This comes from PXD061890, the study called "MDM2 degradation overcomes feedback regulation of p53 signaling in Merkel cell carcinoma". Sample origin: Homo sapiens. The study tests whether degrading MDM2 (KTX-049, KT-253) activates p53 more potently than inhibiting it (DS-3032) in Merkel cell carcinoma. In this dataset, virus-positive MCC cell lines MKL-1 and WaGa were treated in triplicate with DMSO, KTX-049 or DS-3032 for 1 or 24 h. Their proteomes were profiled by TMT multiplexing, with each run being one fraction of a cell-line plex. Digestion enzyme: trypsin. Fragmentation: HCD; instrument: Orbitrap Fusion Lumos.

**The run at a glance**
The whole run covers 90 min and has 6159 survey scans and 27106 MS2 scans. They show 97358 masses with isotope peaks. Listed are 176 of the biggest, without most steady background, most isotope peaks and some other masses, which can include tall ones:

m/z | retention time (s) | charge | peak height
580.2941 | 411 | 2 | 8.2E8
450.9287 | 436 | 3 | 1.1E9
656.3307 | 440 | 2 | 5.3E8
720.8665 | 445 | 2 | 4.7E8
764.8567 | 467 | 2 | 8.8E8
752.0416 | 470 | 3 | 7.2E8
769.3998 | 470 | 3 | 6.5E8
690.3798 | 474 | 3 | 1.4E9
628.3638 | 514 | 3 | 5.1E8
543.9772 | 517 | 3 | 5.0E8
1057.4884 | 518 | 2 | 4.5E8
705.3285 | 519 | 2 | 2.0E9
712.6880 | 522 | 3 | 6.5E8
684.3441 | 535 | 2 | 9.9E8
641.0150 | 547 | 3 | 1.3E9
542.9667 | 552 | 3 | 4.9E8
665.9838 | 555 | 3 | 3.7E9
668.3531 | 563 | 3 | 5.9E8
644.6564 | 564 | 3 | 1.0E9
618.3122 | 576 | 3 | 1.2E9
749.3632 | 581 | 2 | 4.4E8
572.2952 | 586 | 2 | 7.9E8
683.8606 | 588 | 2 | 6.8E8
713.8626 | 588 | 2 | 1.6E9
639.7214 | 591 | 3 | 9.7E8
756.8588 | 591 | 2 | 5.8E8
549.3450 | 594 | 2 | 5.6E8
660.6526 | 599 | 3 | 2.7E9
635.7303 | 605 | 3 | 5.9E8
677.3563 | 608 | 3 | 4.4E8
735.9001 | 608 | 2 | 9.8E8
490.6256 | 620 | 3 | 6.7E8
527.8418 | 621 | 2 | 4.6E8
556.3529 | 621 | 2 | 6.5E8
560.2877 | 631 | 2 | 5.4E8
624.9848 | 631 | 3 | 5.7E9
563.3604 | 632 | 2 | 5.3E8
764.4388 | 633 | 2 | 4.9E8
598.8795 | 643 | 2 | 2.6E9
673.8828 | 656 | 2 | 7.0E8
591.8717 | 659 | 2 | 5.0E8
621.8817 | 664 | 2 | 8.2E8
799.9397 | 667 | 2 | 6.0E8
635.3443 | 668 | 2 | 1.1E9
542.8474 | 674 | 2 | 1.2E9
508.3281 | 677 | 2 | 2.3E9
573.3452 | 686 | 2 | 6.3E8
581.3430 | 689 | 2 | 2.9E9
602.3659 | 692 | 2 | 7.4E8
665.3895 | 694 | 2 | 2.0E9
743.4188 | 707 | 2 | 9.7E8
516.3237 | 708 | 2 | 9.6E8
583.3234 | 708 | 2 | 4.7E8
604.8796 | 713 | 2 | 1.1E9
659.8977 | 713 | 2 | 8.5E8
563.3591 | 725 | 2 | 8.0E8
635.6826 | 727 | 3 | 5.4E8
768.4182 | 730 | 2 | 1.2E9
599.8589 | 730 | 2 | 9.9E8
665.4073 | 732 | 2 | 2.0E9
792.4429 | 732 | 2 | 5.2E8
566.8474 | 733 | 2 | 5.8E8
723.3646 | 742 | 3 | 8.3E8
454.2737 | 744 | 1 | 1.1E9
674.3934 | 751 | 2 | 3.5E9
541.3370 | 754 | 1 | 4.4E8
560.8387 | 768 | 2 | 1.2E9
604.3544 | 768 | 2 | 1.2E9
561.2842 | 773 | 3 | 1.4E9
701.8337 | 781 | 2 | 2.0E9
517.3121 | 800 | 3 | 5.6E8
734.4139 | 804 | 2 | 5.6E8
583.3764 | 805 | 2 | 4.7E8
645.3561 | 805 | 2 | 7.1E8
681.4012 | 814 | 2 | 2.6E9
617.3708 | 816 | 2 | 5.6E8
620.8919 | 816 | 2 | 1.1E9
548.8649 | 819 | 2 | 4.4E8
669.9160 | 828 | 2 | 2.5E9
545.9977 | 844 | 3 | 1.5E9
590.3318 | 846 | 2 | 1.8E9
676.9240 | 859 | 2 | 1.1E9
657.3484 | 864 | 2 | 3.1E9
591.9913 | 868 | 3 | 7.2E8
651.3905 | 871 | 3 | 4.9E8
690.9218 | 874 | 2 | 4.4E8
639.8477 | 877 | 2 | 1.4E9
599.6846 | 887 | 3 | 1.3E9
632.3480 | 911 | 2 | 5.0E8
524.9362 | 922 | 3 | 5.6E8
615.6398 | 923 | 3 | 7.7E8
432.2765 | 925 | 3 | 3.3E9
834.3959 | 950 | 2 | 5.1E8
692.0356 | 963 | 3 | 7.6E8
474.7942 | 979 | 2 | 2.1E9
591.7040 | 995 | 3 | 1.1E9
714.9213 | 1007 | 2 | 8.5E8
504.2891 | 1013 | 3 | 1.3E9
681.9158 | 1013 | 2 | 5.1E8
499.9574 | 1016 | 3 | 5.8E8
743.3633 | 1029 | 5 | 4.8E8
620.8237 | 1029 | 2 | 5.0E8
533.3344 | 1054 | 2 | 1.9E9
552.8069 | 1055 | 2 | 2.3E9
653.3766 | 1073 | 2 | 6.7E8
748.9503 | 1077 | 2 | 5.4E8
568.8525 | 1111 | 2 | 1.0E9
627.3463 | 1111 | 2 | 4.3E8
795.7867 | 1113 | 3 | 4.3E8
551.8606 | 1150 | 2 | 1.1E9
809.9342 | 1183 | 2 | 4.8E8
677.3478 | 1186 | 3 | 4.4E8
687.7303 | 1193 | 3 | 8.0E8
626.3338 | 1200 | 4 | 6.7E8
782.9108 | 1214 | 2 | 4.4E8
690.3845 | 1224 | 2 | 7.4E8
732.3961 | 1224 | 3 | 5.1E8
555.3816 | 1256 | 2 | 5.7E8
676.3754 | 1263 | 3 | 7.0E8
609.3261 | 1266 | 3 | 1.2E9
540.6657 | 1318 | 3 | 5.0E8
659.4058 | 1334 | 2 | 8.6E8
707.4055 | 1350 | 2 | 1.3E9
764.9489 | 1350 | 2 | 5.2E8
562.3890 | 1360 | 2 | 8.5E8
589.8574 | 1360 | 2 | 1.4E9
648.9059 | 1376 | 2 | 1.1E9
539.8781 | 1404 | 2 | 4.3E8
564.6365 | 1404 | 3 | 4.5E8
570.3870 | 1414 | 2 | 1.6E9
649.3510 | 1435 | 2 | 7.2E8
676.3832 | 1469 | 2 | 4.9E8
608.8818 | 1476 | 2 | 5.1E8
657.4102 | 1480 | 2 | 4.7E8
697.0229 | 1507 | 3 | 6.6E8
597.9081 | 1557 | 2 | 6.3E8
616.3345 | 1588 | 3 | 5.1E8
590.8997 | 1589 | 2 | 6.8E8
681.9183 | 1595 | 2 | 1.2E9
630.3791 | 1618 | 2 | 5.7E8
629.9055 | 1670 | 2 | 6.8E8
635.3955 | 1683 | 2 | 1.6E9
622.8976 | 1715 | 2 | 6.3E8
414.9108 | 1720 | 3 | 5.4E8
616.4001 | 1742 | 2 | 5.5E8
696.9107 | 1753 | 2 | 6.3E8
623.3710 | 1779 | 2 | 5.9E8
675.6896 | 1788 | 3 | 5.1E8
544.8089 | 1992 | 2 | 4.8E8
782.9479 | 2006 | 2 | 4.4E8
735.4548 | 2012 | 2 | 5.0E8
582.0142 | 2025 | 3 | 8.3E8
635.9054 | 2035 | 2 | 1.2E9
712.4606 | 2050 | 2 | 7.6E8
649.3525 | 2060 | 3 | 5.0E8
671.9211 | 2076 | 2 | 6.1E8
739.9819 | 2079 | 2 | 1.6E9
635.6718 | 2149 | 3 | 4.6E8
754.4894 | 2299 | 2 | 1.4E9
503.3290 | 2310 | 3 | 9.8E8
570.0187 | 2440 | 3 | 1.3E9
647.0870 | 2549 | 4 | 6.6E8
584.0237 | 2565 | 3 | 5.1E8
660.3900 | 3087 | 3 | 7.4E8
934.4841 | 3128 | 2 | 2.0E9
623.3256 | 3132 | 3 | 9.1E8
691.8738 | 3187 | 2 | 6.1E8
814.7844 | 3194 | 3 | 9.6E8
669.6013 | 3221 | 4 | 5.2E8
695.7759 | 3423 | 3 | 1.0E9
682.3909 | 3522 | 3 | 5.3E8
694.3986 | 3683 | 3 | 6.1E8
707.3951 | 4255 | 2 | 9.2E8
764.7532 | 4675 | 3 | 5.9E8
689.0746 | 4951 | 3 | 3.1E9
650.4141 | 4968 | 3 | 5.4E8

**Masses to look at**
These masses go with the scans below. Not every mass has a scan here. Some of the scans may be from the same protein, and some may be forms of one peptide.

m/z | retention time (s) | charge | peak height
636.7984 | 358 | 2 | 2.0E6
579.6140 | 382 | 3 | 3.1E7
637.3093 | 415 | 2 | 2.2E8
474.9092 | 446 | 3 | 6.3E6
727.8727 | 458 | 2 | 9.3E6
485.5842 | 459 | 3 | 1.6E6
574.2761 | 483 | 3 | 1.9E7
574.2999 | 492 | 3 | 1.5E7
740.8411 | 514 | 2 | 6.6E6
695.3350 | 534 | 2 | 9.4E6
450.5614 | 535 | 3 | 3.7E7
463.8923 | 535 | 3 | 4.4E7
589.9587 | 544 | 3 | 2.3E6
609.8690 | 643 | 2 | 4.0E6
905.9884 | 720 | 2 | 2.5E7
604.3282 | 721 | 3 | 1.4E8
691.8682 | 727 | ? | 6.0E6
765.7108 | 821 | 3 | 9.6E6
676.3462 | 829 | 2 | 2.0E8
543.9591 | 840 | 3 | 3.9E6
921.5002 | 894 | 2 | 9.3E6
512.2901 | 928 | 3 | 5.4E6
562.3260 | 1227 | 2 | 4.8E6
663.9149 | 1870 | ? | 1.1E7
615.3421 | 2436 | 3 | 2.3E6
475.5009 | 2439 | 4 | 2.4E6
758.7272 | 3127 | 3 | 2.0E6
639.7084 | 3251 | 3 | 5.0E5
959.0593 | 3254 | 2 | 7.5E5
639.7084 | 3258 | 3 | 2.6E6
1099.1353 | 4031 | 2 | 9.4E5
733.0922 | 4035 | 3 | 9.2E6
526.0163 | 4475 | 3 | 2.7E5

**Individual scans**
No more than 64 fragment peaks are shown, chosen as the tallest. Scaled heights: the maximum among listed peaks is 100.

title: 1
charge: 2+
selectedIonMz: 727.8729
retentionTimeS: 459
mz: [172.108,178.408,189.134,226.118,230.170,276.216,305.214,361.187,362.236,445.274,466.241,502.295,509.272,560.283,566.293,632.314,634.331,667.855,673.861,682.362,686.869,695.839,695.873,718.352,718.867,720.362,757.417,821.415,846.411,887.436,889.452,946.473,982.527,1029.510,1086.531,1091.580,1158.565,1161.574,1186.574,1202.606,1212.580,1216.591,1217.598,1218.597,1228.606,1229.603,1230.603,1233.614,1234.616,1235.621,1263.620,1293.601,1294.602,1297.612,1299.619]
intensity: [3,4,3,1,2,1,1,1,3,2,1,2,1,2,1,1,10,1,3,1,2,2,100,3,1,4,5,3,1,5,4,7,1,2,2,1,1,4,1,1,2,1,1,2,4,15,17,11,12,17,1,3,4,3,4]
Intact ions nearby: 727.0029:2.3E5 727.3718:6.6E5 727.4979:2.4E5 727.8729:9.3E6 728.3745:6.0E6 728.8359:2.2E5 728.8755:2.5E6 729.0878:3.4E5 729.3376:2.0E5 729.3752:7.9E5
Peak assignments: 189.134 -> y1, 466.241 -> y4, 634.331 -> y6, 889.452 -> y9, 946.473 -> y10, 362.236 -> b1, 509.272 -> b2, 566.293 -> b3, 720.362 -> b5, 821.415 -> b6, 172.108 -> y1-NH3, 718.352 -> y7-NH3, 1029.510 -> y11-CH4SO, 445.274 -> b2-CH4SO, 502.295 -> b3-CH4SO, 757.417 -> b6-CH4SO, 982.527 -> b9-CH4SO, 1202.606 -> b11-CH4SO, 695.873 -> p-CH4SO(2+), 718.867 -> p-H2O(2+), 305.214 -> whole tag
Putative IDs: {"(tmtpro)-GM(ox)GPGTPAGYGR(me)": "90%"}

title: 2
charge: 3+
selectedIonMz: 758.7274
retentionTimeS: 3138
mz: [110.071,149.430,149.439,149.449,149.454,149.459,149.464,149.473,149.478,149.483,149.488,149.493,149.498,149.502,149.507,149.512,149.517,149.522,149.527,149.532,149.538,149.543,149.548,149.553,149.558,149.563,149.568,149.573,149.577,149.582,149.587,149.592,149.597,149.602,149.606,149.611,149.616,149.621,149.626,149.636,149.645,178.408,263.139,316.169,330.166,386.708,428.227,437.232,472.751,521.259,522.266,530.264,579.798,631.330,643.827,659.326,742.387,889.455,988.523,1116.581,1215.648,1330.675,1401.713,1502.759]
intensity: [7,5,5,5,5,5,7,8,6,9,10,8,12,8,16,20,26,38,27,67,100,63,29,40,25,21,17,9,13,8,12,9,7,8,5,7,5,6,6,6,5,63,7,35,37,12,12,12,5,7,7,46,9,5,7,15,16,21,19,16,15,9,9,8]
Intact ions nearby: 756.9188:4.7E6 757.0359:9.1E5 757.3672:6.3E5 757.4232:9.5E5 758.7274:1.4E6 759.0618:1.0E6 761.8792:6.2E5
Peak assignments: 263.139 -> y2, 742.387 -> y6, 889.455 -> y7, 988.523 -> y8, 1116.581 -> y9, 1215.648 -> y10, 1330.675 -> y11, 1401.713 -> y12, 1502.759 -> y13, 522.266 -> b2, 659.326 -> b3, 330.166 -> b3(2+), 386.708 -> b4(2+), 437.232 -> b5(2+), 472.751 -> b6(2+), 530.264 -> b7(2+), 579.798 -> b8(2+), 643.827 -> b9(2+), 428.227 -> b5-H2O(2+), 521.259 -> b7-H2O(2+), 631.330 -> a3, 110.071 -> imm(H)
Putative IDs: {"(tmtpro)-C(cam)GHLTADVQVFPRPEPF": "99%"}

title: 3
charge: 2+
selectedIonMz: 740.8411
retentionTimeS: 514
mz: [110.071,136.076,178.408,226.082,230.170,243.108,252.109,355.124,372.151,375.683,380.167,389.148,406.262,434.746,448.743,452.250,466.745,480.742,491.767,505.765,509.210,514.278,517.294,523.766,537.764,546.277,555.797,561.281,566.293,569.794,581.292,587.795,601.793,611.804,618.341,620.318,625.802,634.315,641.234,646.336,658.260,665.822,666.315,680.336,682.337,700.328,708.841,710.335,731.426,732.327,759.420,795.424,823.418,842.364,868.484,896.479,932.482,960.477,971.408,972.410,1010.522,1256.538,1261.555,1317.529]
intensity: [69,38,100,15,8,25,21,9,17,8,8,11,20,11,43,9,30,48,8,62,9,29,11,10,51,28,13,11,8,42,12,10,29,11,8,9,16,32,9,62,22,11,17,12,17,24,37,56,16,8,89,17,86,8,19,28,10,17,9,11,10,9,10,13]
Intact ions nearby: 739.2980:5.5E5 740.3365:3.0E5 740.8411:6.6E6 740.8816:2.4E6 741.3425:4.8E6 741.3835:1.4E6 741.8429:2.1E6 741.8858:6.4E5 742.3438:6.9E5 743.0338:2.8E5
Peak assignments: 658.260 -> y5, 452.250 -> b1, 581.292 -> b2, 710.335 -> b3, 823.418 -> b4, 960.477 -> b5, 480.742 -> b5(2+), 537.764 -> b6(2+), 601.793 -> b7(2+), 666.315 -> b8(2+), 389.148 -> y3-H2O, 641.234 -> y5-NH3, 517.294 -> b2-CH4SO, 646.336 -> b3-CH4SO, 759.420 -> b4-CH4SO, 896.479 -> b5-CH4SO, 1010.522 -> b6-CH4SO, 682.337 -> a3, 795.424 -> a4, 932.482 -> a5, 708.841 -> p-CH4SO(2+), 732.327 -> p-NH3(2+), 372.151 -> internal-NQE, 380.167 -> internal-HNQ, 509.210 -> internal-HNQE, 110.071 -> imm(H)
Putative IDs: {"(tmtpro)-M(ox)EELHNQEM": "99%"}

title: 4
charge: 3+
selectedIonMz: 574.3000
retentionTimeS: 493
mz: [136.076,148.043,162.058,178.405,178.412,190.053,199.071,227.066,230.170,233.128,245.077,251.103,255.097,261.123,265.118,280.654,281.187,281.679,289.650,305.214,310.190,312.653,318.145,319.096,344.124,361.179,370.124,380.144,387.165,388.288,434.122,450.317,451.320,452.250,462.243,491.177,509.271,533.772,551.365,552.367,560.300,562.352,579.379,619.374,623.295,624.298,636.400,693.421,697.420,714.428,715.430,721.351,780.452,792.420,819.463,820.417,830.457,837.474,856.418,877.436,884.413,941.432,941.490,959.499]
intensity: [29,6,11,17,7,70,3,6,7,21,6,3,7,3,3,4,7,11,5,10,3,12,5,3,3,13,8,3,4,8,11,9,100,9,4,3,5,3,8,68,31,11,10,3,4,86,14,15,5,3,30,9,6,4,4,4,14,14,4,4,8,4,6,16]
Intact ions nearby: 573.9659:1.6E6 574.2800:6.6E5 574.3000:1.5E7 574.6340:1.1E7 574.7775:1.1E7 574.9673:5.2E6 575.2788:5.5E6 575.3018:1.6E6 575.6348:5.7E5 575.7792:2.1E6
Peak assignments: 451.320 -> y1, 579.379 -> y2, 636.400 -> y3, 693.421 -> y4, 780.452 -> y5, 837.474 -> y6, 452.250 -> b1, 509.271 -> b2, 624.298 -> b3, 721.351 -> b4, 884.413 -> b5, 941.432 -> b6, 562.352 -> y2-NH3, 281.679 -> y2-NH3(2+), 619.374 -> y3-NH3, 310.190 -> y3-NH3(2+), 819.463 -> y6-H2O, 560.300 -> b3-CH4SO, 820.417 -> b5-CH4SO, 877.436 -> b6-CH4SO, 856.418 -> a5, 233.128 -> internal-PY-CO, 261.123 -> internal-PY, 318.145 -> internal-PYG, 136.076 -> imm(Y), 305.214 -> whole tag
Putative IDs: {"(tmtpro)-M(ox)GDPYGSGGQK(tmtpro)": "99%"}

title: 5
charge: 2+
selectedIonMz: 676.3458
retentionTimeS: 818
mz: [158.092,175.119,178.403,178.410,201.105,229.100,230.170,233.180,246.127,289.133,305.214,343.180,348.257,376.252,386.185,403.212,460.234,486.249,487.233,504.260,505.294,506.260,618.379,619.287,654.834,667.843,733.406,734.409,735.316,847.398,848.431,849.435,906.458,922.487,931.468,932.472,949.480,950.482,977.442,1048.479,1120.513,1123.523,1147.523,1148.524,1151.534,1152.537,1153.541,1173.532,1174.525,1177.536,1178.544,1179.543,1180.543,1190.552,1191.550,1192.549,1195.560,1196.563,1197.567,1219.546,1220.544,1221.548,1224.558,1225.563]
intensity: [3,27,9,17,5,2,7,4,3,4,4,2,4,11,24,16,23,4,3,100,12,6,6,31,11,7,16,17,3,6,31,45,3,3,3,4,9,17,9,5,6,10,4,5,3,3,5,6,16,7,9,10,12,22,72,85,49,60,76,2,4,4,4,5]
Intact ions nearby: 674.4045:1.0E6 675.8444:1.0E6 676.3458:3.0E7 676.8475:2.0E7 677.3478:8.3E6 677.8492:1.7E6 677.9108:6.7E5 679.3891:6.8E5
Peak assignments: 175.119 -> y1, 403.212 -> y3, 504.260 -> y4, 619.287 -> y5, 847.398 -> y7, 376.252 -> b1, 505.294 -> b2, 618.379 -> b3, 733.406 -> b4, 848.431 -> b5, 949.480 -> b6, 158.092 -> y1-NH3, 289.133 -> y2-NH3, 386.185 -> y3-NH3, 486.249 -> y4-H2O, 487.233 -> y4-NH3, 931.468 -> b6-H2O, 348.257 -> a1, 305.214 -> whole tag
Putative IDs: {"(tmtpro)-AELDDTPMR": "99%"}

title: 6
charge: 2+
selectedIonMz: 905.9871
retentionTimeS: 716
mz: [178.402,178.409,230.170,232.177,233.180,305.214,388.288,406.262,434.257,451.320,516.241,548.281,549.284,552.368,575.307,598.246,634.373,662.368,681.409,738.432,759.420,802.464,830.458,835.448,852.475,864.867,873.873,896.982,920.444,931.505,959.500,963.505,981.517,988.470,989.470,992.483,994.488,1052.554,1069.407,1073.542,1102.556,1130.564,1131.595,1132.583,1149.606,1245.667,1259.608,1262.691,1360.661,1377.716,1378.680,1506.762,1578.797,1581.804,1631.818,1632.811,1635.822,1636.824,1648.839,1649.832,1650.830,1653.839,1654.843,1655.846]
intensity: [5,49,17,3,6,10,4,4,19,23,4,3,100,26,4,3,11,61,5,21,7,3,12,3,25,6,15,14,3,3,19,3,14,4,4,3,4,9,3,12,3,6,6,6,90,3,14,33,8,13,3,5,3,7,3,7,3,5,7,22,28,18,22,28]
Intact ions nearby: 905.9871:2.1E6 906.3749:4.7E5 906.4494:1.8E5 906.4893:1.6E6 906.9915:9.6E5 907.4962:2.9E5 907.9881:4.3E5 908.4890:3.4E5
Peak assignments: 451.320 -> y1, 552.368 -> y2, 681.409 -> y3, 738.432 -> y4, 852.475 -> y5, 981.517 -> y6, 1052.554 -> y7, 1149.606 -> y8, 575.307 -> y8(2+), 1262.691 -> y9, 1377.716 -> y10, 434.257 -> b1, 549.284 -> b2, 662.368 -> b3, 759.420 -> b4, 830.458 -> b5, 959.500 -> b6, 1073.542 -> b7, 1130.564 -> b8, 1259.608 -> b9, 1360.661 -> b10, 835.448 -> y5-NH3, 963.505 -> y6-H2O, 1131.595 -> y8-H2O, 1132.583 -> y8-NH3, 1245.667 -> y9-NH3, 406.262 -> a1, 634.373 -> a3, 802.464 -> a5, 931.505 -> a6, 896.982 -> p-H2O(2+), 598.246 -> internal-PAENGE, 305.214 -> whole tag
Putative IDs: {"(tmtpro)-EDLPAENGETK(tmtpro)": "99%"}

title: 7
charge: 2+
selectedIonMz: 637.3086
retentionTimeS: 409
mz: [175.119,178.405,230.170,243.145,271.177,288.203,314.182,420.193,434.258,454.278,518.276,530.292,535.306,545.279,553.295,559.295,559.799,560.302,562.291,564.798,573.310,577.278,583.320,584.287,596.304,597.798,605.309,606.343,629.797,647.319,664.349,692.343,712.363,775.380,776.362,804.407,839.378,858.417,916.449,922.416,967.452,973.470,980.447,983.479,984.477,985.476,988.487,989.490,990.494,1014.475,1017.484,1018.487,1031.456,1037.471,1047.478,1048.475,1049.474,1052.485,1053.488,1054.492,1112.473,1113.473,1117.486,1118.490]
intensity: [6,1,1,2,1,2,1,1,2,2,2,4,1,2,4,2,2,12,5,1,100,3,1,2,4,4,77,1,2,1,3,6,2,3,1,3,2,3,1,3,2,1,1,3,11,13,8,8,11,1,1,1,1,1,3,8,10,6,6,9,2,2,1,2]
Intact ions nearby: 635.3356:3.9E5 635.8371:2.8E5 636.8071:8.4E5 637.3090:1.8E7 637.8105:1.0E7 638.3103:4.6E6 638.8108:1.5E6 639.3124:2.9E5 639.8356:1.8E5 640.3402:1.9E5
Peak assignments: 175.119 -> y1, 288.203 -> y2, 434.258 -> b1, 692.343 -> b3, 839.378 -> b4, 271.177 -> y2-NH3, 518.276 -> y4-CH4SO, 647.319 -> y5-CH4SO, 776.362 -> y6-CH4SO, 775.380 -> b4-CH4SO, 922.416 -> b5-CH4SO, 535.306 -> a2, 664.349 -> a3, 605.309 -> p-CH4SO(2+)
Putative IDs: {"(tmtpro)-EEEM(ox)M(ox)IR": "90%"}

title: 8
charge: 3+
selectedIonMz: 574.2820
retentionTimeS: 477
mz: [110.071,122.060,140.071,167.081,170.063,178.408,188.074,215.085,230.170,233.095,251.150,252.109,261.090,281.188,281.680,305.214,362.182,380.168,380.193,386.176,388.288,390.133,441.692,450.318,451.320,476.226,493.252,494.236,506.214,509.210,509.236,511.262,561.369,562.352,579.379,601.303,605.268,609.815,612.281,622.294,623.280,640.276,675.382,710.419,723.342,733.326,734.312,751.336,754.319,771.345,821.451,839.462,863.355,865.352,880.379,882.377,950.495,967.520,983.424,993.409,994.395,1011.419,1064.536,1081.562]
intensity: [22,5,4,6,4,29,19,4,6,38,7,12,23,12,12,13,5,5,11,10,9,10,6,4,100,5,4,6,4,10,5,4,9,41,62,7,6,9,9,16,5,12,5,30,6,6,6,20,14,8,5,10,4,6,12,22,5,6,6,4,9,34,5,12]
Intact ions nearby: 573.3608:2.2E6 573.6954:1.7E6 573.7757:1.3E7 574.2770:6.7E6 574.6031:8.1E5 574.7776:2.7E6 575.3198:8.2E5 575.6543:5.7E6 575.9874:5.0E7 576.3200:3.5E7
Peak assignments: 451.320 -> y1, 579.379 -> y2, 710.419 -> y3, 839.462 -> y4, 967.520 -> y5, 1081.562 -> y6, 609.815 -> y7(2+), 261.090 -> b2, 390.133 -> b3, 640.276 -> b5, 754.319 -> b6, 882.377 -> b7, 441.692 -> b7(2+), 1011.419 -> b8, 506.214 -> b8(2+), 561.369 -> y2-H2O, 562.352 -> y2-NH3, 281.680 -> y2-NH3(2+), 821.451 -> y4-H2O, 950.495 -> y5-NH3, 1064.536 -> y6-NH3, 601.303 -> y7-NH3(2+), 865.352 -> b7-NH3, 993.409 -> b8-H2O, 994.395 -> b8-NH3, 233.095 -> a2, 612.281 -> a5, 983.424 -> a8, 251.150 -> internal-LH, 252.109 -> internal-HN, 362.182 -> internal-ELH-H2O, 380.168 -> internal-HNQ, 380.193 -> internal-ELH, 493.252 -> internal-LHNQ, 494.236 -> internal-ELHN, 509.210 -> internal-HNQE, 509.236 -> internal-EELH, 110.071 -> imm(H), 305.214 -> whole tag
Putative IDs: {"MEELHNQEMQK(tmtpro)": "99%"}

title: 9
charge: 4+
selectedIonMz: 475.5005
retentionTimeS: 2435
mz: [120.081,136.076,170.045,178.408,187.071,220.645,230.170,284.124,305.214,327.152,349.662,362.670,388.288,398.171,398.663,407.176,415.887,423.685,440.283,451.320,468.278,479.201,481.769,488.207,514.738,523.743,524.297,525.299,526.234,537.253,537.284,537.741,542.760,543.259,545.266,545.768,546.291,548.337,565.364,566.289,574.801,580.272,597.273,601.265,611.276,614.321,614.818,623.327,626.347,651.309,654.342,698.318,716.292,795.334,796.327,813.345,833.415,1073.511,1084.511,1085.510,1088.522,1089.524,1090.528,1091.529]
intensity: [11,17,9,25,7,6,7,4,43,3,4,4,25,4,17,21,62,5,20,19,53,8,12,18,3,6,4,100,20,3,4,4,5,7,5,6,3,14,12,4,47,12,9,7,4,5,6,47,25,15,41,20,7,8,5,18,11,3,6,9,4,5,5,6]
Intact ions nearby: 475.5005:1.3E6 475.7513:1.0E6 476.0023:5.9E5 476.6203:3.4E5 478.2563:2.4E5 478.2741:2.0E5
Peak assignments: 451.320 -> y1, 565.364 -> y2, 546.291 -> y6(2+), 574.801 -> y7(2+), 623.327 -> y8(2+), 468.278 -> b1, 525.299 -> b2, 654.342 -> b3, 548.337 -> y2-NH3, 537.284 -> y6-H2O(2+), 566.289 -> y7-NH3(2+), 614.321 -> y8-H2O(2+), 614.818 -> y8-NH3(2+), 440.283 -> a1, 626.347 -> a3, 187.071 -> internal-GE, 284.124 -> internal-GEP, 120.081 -> imm(F), 136.076 -> imm(Y), 305.214 -> whole tag
Putative IDs: {"(tmtpro)-YGEPGEVFINK(tmtpro) with a calcium ion in place of two protons (+37.947 Da) (unlocalised)": "90%"}

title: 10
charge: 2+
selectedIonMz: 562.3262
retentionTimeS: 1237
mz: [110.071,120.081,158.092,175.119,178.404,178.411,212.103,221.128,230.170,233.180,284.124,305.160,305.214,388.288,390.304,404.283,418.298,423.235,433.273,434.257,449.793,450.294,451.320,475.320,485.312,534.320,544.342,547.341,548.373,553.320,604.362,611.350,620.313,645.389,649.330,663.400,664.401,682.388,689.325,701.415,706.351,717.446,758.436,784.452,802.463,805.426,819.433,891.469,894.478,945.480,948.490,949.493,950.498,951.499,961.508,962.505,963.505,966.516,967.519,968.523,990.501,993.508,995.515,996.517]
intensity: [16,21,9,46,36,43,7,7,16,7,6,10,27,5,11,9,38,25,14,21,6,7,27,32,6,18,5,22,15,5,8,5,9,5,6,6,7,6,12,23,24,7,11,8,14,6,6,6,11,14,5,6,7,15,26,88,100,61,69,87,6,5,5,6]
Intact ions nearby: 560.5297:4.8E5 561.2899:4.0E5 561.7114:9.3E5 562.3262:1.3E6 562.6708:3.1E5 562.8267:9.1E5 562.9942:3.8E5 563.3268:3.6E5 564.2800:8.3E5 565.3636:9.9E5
Peak assignments: 175.119 -> y1, 423.235 -> y3, 649.330 -> y5, 706.351 -> y6, 418.298 -> b1, 475.320 -> b2, 701.415 -> b4, 802.463 -> b5, 158.092 -> y1-NH3, 305.160 -> y2-NH3, 689.325 -> y6-NH3, 784.452 -> b5-H2O, 390.304 -> a1, 553.320 -> p-H2O(2+), 284.124 -> internal-GPE, 120.081 -> imm(F), 305.214 -> whole tag
Putative IDs: {"(tmtpro)-LGPETFR": "98%"}

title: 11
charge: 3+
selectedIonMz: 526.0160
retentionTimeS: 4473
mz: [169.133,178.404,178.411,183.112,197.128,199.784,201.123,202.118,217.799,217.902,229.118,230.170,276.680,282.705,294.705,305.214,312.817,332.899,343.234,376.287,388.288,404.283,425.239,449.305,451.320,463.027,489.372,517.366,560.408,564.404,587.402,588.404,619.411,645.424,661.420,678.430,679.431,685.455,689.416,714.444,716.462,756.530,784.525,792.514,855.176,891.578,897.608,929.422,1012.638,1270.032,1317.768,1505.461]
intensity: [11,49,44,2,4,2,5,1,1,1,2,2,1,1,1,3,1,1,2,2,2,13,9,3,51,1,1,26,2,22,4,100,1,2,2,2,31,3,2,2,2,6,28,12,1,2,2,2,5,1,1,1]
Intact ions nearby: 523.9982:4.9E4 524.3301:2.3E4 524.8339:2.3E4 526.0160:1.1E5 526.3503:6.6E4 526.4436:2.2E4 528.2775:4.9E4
Peak assignments: 451.320 -> y1, 564.404 -> y2, 282.705 -> y2(2+), 679.431 -> y3, 792.514 -> y4, 891.578 -> y5, 404.283 -> b1, 517.366 -> b2, 588.404 -> b3, 685.455 -> b4, 784.525 -> b5, 897.608 -> b6, 1012.638 -> b7, 661.420 -> y3-H2O, 376.287 -> a1, 489.372 -> a2, 560.408 -> a3, 756.530 -> a5, 169.133 -> internal-PV-CO, 197.128 -> internal-PV, 201.123 -> internal-ID-CO, 229.118 -> internal-ID, 425.239 -> internal-PVID, 305.214 -> whole tag
Putative IDs: {"(tmtpro)-VLAPVIDLK(tmtpro)": "99%"}

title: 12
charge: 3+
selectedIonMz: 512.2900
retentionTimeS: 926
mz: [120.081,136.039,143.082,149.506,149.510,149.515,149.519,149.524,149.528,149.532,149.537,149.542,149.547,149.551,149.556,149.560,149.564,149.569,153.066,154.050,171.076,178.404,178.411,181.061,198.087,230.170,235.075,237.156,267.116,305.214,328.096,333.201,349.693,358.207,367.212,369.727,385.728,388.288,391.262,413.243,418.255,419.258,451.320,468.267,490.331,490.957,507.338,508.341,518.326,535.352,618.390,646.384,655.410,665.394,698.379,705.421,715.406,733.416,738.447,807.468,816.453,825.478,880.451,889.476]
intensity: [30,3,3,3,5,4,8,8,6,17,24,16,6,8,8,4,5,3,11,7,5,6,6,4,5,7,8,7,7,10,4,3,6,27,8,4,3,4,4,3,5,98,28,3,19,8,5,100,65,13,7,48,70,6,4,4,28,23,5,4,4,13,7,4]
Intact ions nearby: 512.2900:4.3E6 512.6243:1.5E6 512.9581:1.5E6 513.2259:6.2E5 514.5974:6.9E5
Peak assignments: 451.320 -> y1, 508.341 -> y2, 655.410 -> y3, 889.476 -> y5, 419.258 -> b1, 518.326 -> b2, 646.384 -> b3, 733.416 -> b4, 880.451 -> b5, 738.447 -> y4-CH4SO, 825.478 -> y5-CH4SO, 715.406 -> b4-H2O, 816.453 -> b5-CH4SO, 391.262 -> a1, 490.331 -> a2, 618.390 -> a3, 705.421 -> a4, 490.957 -> p-CH4SO(3+), 235.075 -> internal-SM(ox), 120.081 -> imm(F), 305.214 -> whole tag
Putative IDs: {"(tmtpro)-NVQSM(ox)FGK(tmtpro)": "99%"}

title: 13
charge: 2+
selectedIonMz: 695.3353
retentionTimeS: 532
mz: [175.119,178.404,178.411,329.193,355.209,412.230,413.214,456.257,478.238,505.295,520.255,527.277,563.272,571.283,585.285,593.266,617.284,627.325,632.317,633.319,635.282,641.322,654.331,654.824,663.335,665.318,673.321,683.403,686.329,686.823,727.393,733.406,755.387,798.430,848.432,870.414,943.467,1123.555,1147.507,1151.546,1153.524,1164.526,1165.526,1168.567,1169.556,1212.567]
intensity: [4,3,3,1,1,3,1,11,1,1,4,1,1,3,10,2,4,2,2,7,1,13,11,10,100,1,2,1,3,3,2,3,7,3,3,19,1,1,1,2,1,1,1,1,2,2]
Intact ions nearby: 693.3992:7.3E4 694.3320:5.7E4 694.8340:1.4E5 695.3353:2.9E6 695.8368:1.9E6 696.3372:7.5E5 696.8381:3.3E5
Peak assignments: 175.119 -> y1, 520.255 -> y4, 635.282 -> y5, 527.277 -> b2, 755.387 -> b4, 870.414 -> b5, 355.209 -> y3-CH4SO, 456.257 -> y4-CH4SO, 571.283 -> y5-CH4SO, 1151.546 -> b8-CH4SO, 727.393 -> a4, 663.335 -> p-CH4SO(2+), 686.329 -> p-H2O(2+), 686.823 -> p-NH3(2+)
Putative IDs: {"(tmtpro)-AELDDTPM(ox)R + a sodium ion in place of a proton (+21.982 Da) (site open)": "90%"}

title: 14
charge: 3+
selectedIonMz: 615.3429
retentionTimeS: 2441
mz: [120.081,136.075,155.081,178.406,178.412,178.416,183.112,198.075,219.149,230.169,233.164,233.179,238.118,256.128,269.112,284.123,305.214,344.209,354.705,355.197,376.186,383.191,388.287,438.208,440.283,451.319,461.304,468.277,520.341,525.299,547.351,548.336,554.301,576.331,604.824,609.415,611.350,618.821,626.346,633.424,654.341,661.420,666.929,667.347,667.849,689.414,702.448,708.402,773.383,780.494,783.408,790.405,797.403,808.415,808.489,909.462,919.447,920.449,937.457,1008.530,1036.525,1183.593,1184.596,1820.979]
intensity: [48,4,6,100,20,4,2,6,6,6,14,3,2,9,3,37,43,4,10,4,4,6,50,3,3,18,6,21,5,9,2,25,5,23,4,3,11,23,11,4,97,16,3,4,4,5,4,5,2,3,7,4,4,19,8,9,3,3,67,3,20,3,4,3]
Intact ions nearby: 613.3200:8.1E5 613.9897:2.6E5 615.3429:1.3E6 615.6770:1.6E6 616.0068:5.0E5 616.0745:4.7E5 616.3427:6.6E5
Against scan 9, the neutral mass is about 54.97 Da lighter. Recurring here: scan 9's b1, b2, b3 and y1.
Peak assignments: 451.319 -> y1, 548.336 -> y2, 661.420 -> y3, 808.489 -> y4, 468.277 -> b1, 525.299 -> b2, 654.341 -> b3, 808.415 -> b5, 937.457 -> b6, 1036.525 -> b7, 1183.593 -> b8, 790.405 -> b5-H2O, 919.447 -> b6-H2O, 440.283 -> a1, 626.346 -> a3, 909.462 -> a6, 1008.530 -> a7, 155.081 -> internal-PG, 284.123 -> internal-GEP, 376.186 -> internal-EVF, 383.191 -> internal-PGEV, 120.081 -> imm(F), 136.075 -> imm(Y), 305.214 -> whole tag, 920.449 -> b6-H2O iso1
Putative IDs: {"(tmtpro)-YGEPGEVFIN(-nh3)K(tmtpro)": "75%"}

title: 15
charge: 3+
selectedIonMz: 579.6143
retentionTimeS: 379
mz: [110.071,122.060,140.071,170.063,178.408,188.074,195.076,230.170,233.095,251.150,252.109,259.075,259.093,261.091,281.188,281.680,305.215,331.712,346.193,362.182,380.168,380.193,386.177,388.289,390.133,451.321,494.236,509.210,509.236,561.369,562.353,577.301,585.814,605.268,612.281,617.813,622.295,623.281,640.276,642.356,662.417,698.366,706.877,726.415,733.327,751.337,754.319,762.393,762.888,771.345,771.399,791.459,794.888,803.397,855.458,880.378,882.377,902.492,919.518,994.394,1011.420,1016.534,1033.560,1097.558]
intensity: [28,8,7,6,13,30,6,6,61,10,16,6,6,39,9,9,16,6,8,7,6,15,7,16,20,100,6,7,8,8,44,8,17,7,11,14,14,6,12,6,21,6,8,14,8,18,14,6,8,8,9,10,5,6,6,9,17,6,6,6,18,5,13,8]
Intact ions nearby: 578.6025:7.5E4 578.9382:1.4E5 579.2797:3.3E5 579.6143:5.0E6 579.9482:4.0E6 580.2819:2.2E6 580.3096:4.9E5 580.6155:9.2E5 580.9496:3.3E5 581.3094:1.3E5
Against scan 8, the neutral mass is about 16.00 Da heavier. Recurring here: scan 8's b2, b3, b5, b6, b7, b8 and y1. Moved by the same mass, divided by the ion's charge: that scan's y3 to 726.415, y4 to 855.458, y6 to 1097.558, y7(2+) to 617.813.
Peak assignments: 451.321 -> y1, 726.415 -> y3, 855.458 -> y4, 1097.558 -> y6, 617.813 -> y7(2+), 803.397 -> y10(2+), 261.091 -> b2, 390.133 -> b3, 640.276 -> b5, 754.319 -> b6, 882.377 -> b7, 1011.420 -> b8, 561.369 -> y2-H2O, 562.353 -> y2-NH3, 281.680 -> y2-NH3(2+), 662.417 -> y3-CH4SO, 791.459 -> y4-CH4SO, 919.518 -> y5-CH4SO, 1033.560 -> y6-CH4SO, 585.814 -> y7-CH4SO(2+), 771.399 -> y10-CH4SO(2+), 794.888 -> y10-NH3(2+), 994.394 -> b8-NH3, 233.095 -> a2, 612.281 -> a5, 251.150 -> internal-LH, 252.109 -> internal-HN, 259.093 -> internal-EE, 362.182 -> internal-ELH-H2O, 380.168 -> internal-HNQ, 380.193 -> internal-ELH, 494.236 -> internal-ELHN, 509.210 -> internal-HNQE, 509.236 -> internal-EELH, 110.071 -> imm(H), 305.215 -> whole tag
Putative IDs: {"MEELHNQEM(ox)QK(tmtpro)": "99%"}

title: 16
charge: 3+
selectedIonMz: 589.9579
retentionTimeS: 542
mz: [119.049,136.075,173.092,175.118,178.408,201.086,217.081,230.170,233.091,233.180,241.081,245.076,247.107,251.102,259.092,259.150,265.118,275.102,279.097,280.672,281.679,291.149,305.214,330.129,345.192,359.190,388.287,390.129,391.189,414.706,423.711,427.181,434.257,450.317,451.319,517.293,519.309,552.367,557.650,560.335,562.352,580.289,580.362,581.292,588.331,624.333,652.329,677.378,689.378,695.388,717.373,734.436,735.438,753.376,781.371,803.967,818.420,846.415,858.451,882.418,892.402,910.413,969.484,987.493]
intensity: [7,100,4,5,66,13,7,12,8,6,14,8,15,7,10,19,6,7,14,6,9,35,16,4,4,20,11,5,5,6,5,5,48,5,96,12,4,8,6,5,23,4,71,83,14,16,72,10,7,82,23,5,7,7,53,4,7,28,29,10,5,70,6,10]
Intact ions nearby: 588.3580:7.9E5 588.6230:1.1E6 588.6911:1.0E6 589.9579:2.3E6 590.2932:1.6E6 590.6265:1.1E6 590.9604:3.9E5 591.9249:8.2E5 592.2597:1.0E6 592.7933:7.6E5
Peak assignments: 451.319 -> y1, 580.362 -> y2, 695.388 -> y3, 858.451 -> y4, 987.493 -> y5, 434.257 -> b1, 581.292 -> b2, 652.329 -> b3, 781.371 -> b4, 910.413 -> b5, 562.352 -> y2-H2O, 281.679 -> y2-H2O(2+), 677.378 -> y3-H2O, 969.484 -> y5-H2O, 517.293 -> b2-CH4SO, 588.331 -> b3-CH4SO, 717.373 -> b4-CH4SO, 846.415 -> b5-CH4SO, 892.402 -> b5-H2O, 624.333 -> a3, 753.376 -> a4, 882.418 -> a5, 173.092 -> internal-AE-CO, 201.086 -> internal-AE, 217.081 -> internal-DE-CO, 241.081 -> internal-EE-H2O, 245.076 -> internal-DE, 251.102 -> internal-YD-CO, 259.092 -> internal-EE, 279.097 -> internal-YD, 330.129 -> internal-AEE, 136.075 -> imm(Y), 305.214 -> whole tag
Putative IDs: {"(tmtpro)-EM(ox)AEEYDEK(tmtpro)": "99%"}

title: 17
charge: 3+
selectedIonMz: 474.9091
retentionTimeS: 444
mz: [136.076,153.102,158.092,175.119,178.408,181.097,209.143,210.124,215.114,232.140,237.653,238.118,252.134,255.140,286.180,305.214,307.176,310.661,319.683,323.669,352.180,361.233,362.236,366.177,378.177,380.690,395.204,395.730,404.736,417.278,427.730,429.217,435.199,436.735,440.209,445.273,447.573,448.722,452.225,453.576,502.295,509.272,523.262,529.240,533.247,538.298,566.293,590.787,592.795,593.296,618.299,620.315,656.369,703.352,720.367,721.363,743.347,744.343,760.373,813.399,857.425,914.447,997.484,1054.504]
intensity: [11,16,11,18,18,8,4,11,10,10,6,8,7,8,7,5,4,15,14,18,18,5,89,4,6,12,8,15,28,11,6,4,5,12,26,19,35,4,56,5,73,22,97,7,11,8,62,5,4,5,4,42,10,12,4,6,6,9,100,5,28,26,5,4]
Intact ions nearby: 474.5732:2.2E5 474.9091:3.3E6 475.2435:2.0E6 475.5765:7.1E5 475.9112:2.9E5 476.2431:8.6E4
Against scan 1, this peptide measures about 32.03 Da lighter. Recurring here: scan 1's b1, b2, b3 and b5. Shifted by that mass: scan 1's y9 to 857.425, y10 to 914.447.
Peak assignments: 175.119 -> y1, 232.140 -> y2, 395.204 -> y3, 452.225 -> y4, 523.262 -> y5, 620.315 -> y6, 310.661 -> y6(2+), 703.352 -> y7, 352.180 -> y7(2+), 760.373 -> y8, 380.690 -> y8(2+), 857.425 -> y9, 429.217 -> y9(2+), 914.447 -> y10, 362.236 -> b1, 509.272 -> b2, 566.293 -> b3, 720.367 -> b5, 158.092 -> y1-NH3, 215.114 -> y2-NH3, 378.177 -> y3-NH3, 435.199 -> y4-NH3, 743.347 -> y8-NH3, 448.722 -> y10-H2O(2+), 997.484 -> y11-CH4SO, 445.273 -> b2-CH4SO, 502.295 -> b3-CH4SO, 656.369 -> b5-CH4SO, 538.298 -> a3, 453.576 -> p-CH4SO(3+), 153.102 -> internal-T(-h2o)P-CO, 181.097 -> internal-T(-h2o)P, 238.118 -> internal-PGT(-h2o), 252.134 -> internal-T(-h2o)PA, 136.076 -> imm(Y), 305.214 -> whole tag
Putative IDs: {"(tmtpro)-GM(ox)GPGT(-h2o)PAGYGR": "90%"}

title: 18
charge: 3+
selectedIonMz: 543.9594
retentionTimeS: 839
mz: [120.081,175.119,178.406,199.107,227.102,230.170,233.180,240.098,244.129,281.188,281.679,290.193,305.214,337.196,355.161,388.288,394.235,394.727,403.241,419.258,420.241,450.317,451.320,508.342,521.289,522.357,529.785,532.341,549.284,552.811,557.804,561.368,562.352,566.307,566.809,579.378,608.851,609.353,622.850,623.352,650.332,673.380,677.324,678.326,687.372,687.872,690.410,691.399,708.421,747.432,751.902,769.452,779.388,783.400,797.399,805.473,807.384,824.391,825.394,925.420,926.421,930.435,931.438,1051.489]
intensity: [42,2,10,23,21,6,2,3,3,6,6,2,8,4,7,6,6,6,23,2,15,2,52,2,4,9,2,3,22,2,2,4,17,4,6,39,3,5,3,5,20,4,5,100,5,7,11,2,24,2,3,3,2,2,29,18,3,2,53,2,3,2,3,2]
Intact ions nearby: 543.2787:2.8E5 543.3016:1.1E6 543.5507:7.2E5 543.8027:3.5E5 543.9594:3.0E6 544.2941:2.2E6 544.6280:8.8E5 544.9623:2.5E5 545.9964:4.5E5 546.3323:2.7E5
Peak assignments: 451.320 -> y1, 579.378 -> y2, 290.193 -> y2(2+), 708.421 -> y3, 805.473 -> y4, 403.241 -> y4(2+), 420.241 -> b1, 549.284 -> b2, 678.326 -> b3, 825.394 -> b4, 1051.489 -> b6, 561.368 -> y2-H2O, 562.352 -> y2-NH3, 281.679 -> y2-NH3(2+), 690.410 -> y3-H2O, 691.399 -> y3-NH3, 394.235 -> y4-H2O(2+), 394.727 -> y4-NH3(2+), 807.384 -> b4-H2O, 521.289 -> a2, 650.332 -> a3, 797.399 -> a4, 199.107 -> internal-PE-CO, 227.102 -> internal-PE, 355.161 -> internal-PEQ, 120.081 -> imm(F), 305.214 -> whole tag
Putative IDs: {"(tmtpro)-DEEFPEQK(tmtpro)": "99%"}

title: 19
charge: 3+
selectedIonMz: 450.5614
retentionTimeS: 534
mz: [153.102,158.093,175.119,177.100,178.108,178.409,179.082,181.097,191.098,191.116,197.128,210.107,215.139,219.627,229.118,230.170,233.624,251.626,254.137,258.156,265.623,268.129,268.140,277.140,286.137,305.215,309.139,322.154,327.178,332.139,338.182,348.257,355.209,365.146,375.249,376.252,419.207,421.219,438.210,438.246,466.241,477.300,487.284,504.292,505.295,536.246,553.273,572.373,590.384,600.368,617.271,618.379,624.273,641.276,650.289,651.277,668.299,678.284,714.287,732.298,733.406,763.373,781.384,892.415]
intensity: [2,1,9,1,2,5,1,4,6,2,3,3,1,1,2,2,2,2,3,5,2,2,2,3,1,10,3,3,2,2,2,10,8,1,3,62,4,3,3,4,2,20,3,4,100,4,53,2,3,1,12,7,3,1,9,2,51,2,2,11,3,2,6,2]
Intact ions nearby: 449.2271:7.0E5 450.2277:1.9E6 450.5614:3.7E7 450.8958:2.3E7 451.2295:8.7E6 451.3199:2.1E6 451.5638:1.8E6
Against scan 5, this peptide measures about 2.01 Da lighter. Recurring here: scan 5's b1, b2, b3, b4 and y1. Moved by the same mass: scan 5's y5 to 617.271.
Peak assignments: 175.119 -> y1, 322.154 -> y2, 419.207 -> y3, 210.107 -> y3(2+), 251.626 -> y4(2+), 617.271 -> y5, 309.139 -> y5(2+), 732.298 -> y6, 376.252 -> b1, 505.295 -> b2, 618.379 -> b3, 733.406 -> b4, 158.093 -> y1-NH3, 258.156 -> y2-CH4SO, 355.209 -> y3-CH4SO, 178.108 -> y3-CH4SO(2+), 438.246 -> y4-CH4SO, 219.627 -> y4-CH4SO(2+), 553.273 -> y5-CH4SO, 277.140 -> y5-CH4SO(2+), 668.299 -> y6-CH4SO, 714.287 -> y6-H2O, 781.384 -> y7-CH4SO, 487.284 -> b2-H2O, 600.368 -> b3-H2O, 348.257 -> a1, 477.300 -> a2, 590.384 -> a3, 153.102 -> internal-T(-h2o)P-CO, 181.097 -> internal-T(-h2o)P, 229.118 -> internal-LD, 305.215 -> whole tag
Putative IDs: {"(tmtpro)-AELDDT(-h2o)PM(ox)R": "80%", "(tmtpro)-AELDD(-h2o)TPM(ox)R": "5%"}

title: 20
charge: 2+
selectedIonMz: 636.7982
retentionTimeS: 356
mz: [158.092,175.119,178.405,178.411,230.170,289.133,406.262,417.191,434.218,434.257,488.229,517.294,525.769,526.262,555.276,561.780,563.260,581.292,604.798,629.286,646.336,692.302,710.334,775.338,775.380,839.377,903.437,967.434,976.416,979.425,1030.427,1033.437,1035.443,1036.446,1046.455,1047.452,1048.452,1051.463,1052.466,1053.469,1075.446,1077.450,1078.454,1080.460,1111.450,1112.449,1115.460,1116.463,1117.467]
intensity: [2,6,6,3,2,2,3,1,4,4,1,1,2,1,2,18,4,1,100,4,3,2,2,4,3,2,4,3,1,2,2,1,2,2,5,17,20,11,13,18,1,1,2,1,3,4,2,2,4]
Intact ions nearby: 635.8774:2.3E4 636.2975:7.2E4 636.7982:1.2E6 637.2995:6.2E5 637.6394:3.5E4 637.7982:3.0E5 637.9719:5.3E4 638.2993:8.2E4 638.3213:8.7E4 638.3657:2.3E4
Peak assignments: 175.119 -> y1, 434.218 -> y3, 563.260 -> y4, 692.302 -> y5, 434.257 -> b1, 581.292 -> b2, 710.334 -> b3, 839.377 -> b4, 967.434 -> b5, 158.092 -> y1-NH3, 289.133 -> y2-NH3, 417.191 -> y3-NH3, 775.338 -> y6-CH4SO, 517.294 -> b2-CH4SO, 646.336 -> b3-CH4SO, 775.380 -> b4-CH4SO, 903.437 -> b5-CH4SO, 1080.460 -> b6-H2O, 406.262 -> a1, 604.798 -> p-CH4SO(2+)
Putative IDs: {"(tmtpro)-EM(ox)EEQMR": "90%"}

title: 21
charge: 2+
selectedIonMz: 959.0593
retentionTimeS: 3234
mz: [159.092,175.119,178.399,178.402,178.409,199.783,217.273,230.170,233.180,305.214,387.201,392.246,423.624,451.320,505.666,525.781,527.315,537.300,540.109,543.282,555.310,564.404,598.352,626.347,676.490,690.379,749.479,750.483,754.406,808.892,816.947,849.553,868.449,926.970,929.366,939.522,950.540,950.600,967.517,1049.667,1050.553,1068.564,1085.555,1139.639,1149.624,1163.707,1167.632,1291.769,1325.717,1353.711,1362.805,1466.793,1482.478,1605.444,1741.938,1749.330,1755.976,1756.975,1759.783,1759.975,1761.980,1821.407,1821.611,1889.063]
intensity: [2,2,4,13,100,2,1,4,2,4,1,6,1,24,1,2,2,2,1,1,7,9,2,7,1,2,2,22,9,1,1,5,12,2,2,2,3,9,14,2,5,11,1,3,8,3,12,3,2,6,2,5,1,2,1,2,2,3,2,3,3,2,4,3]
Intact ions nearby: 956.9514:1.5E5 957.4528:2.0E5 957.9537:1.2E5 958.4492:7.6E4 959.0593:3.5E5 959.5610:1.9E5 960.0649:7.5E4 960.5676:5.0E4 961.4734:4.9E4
Peak assignments: 451.320 -> y1, 564.404 -> y2, 750.483 -> y3, 849.553 -> y4, 950.600 -> y5, 1049.667 -> y6, 1163.707 -> y7, 1291.769 -> y8, 1362.805 -> y9, 392.246 -> b1, 555.310 -> b2, 626.347 -> b3, 754.406 -> b4, 868.449 -> b5, 967.517 -> b6, 1068.564 -> b7, 1167.632 -> b8, 1353.711 -> b9, 1466.793 -> b10, 537.300 -> b2-H2O, 1050.553 -> b7-H2O, 1149.624 -> b8-H2O, 527.315 -> a2, 598.352 -> a3, 939.522 -> a6, 1139.639 -> a8, 1325.717 -> a9, 950.540 -> p-NH3(2+), 387.201 -> internal-TVW, 159.092 -> imm(W), 305.214 -> whole tag
Putative IDs: {"(tmtpro)-SYAQNVTVWIK(tmtpro)": "99%"}

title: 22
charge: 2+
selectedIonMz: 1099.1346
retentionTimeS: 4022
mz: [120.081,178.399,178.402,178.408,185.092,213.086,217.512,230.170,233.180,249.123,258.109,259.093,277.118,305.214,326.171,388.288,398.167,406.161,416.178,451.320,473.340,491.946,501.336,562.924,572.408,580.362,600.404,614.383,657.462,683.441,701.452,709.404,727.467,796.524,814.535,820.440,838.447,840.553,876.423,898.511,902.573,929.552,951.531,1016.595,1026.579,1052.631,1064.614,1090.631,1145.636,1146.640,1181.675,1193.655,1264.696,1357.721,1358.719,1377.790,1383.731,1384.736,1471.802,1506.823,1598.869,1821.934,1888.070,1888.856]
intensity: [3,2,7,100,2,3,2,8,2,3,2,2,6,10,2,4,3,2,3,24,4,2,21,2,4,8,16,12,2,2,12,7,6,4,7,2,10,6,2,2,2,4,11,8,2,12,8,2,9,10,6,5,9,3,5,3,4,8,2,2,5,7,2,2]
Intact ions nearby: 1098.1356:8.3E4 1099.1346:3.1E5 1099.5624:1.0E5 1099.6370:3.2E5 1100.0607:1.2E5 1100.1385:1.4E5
Peak assignments: 451.320 -> y1, 614.383 -> y2, 727.467 -> y3, 840.553 -> y4, 1052.631 -> y6, 1181.675 -> y7, 1383.731 -> y9, 898.511 -> y13(2+), 501.336 -> b2, 600.404 -> b3, 701.452 -> b4, 814.535 -> b5, 1016.595 -> b7, 1145.636 -> b8, 1357.721 -> b10, 683.441 -> b4-H2O, 796.524 -> b5-H2O, 473.340 -> a2, 572.408 -> a3, 326.171 -> internal-PDI, 305.214 -> whole tag, 1146.640 -> b8 iso1
Putative IDs: {"(tmtpro)-PVVTISDEPDILYK(tmtpro)": "99%"}

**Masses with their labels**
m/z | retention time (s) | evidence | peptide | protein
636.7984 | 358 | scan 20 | (tmtpro)-EM(ox)EEQMR | SFPQ
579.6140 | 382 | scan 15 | MEELHNQEM(ox)QK(tmtpro) | SFPQ
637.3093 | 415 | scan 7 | (tmtpro)-EEEM(ox)M(ox)IR | SFPQ
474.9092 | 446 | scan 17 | (tmtpro)-GM(ox)GPGT(-h2o)PAGYGR | SFPQ
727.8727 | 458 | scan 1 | (tmtpro)-GM(ox)GPGTPAGYGR(me) | SFPQ
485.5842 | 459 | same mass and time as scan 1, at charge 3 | (tmtpro)-GM(ox)GPGTPAGYGR(me) | SFPQ
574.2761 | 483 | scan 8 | MEELHNQEMQK(tmtpro) | SFPQ
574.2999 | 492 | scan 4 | (tmtpro)-M(ox)GDPYGSGGQK(tmtpro) | SFPQ
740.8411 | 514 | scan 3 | (tmtpro)-M(ox)EELHNQEM | SFPQ
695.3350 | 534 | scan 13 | (tmtpro)-AELDDTPM(ox)R with a sodium ion in place of a proton (+21.982 Da); the site is not settled | SFPQ
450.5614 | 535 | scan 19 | (tmtpro)-AELDDT(-h2o)PM(ox)R (site uncertain) | SFPQ
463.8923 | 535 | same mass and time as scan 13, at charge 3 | (tmtpro)-AELDDTPM(ox)R + a sodium ion in place of a proton (+21.982 Da) (site open) | SFPQ
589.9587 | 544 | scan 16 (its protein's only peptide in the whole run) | (tmtpro)-EM(ox)AEEYDEK(tmtpro) | DPCD (rests on one peptide)
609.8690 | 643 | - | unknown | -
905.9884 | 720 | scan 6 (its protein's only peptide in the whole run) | (tmtpro)-EDLPAENGETK(tmtpro) | HMGN1 (rests on one peptide)
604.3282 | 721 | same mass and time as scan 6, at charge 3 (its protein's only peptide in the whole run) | (tmtpro)-EDLPAENGETK(tmtpro) | HMGN1 (rests on one peptide)
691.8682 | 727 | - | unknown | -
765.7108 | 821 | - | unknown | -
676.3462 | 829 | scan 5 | (tmtpro)-AELDDTPMR | SFPQ
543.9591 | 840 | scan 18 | (tmtpro)-DEEFPEQK(tmtpro) | VCL
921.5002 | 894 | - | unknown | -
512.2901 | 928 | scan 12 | (tmtpro)-NVQSM(ox)FGK(tmtpro) | INTS14
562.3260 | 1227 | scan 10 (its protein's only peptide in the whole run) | (tmtpro)-LGPETFR | SCAND1 (rests on one peptide)
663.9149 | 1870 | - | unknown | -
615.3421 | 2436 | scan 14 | (tmtpro)-YGEPGEVFIN(-nh3)K(tmtpro) (uncertain) | SFPQ, if the peptide is right
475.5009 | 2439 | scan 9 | (tmtpro)-YGEPGEVFINK(tmtpro) and a calcium ion in place of two protons (+37.947 Da), position not fixed by the fragments | SFPQ
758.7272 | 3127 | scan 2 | (tmtpro)-C(cam)GHLTADVQVFPRPEPF | INTS14
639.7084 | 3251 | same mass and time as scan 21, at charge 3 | (tmtpro)-SYAQNVTVWIK(tmtpro) | INTS14
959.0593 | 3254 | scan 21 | (tmtpro)-SYAQNVTVWIK(tmtpro) | INTS14
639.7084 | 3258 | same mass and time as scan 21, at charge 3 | (tmtpro)-SYAQNVTVWIK(tmtpro) | INTS14
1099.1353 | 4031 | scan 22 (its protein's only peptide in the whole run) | (tmtpro)-PVVTISDEPDILYK(tmtpro) | MRPS10 (rests on one peptide)
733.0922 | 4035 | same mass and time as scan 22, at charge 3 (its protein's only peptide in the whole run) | (tmtpro)-PVVTISDEPDILYK(tmtpro) | MRPS10 (rests on one peptide)
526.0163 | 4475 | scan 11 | (tmtpro)-VLAPVIDLK(tmtpro) | RBM17

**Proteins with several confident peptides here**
- Scans 1, 3, 4, 5, 7, 8, 9, 13, 15, 17, 19 and 20: 8 peptides of Splicing factor, proline- and glutamine-rich (SFPQ, P23246). These scans cover residues 320-330, 350-358, 549-559, 575-581, 584-590, 620-630 and 682-693 of its 707 residues. Scan 14 may belong here too.
- Scans 2, 12 and 21: 3 peptides of Integrator complex subunit 14 (INTS14, Q96SY0). These scans cover residues 196-203, 218-234 and 398-408 of its 518 residues.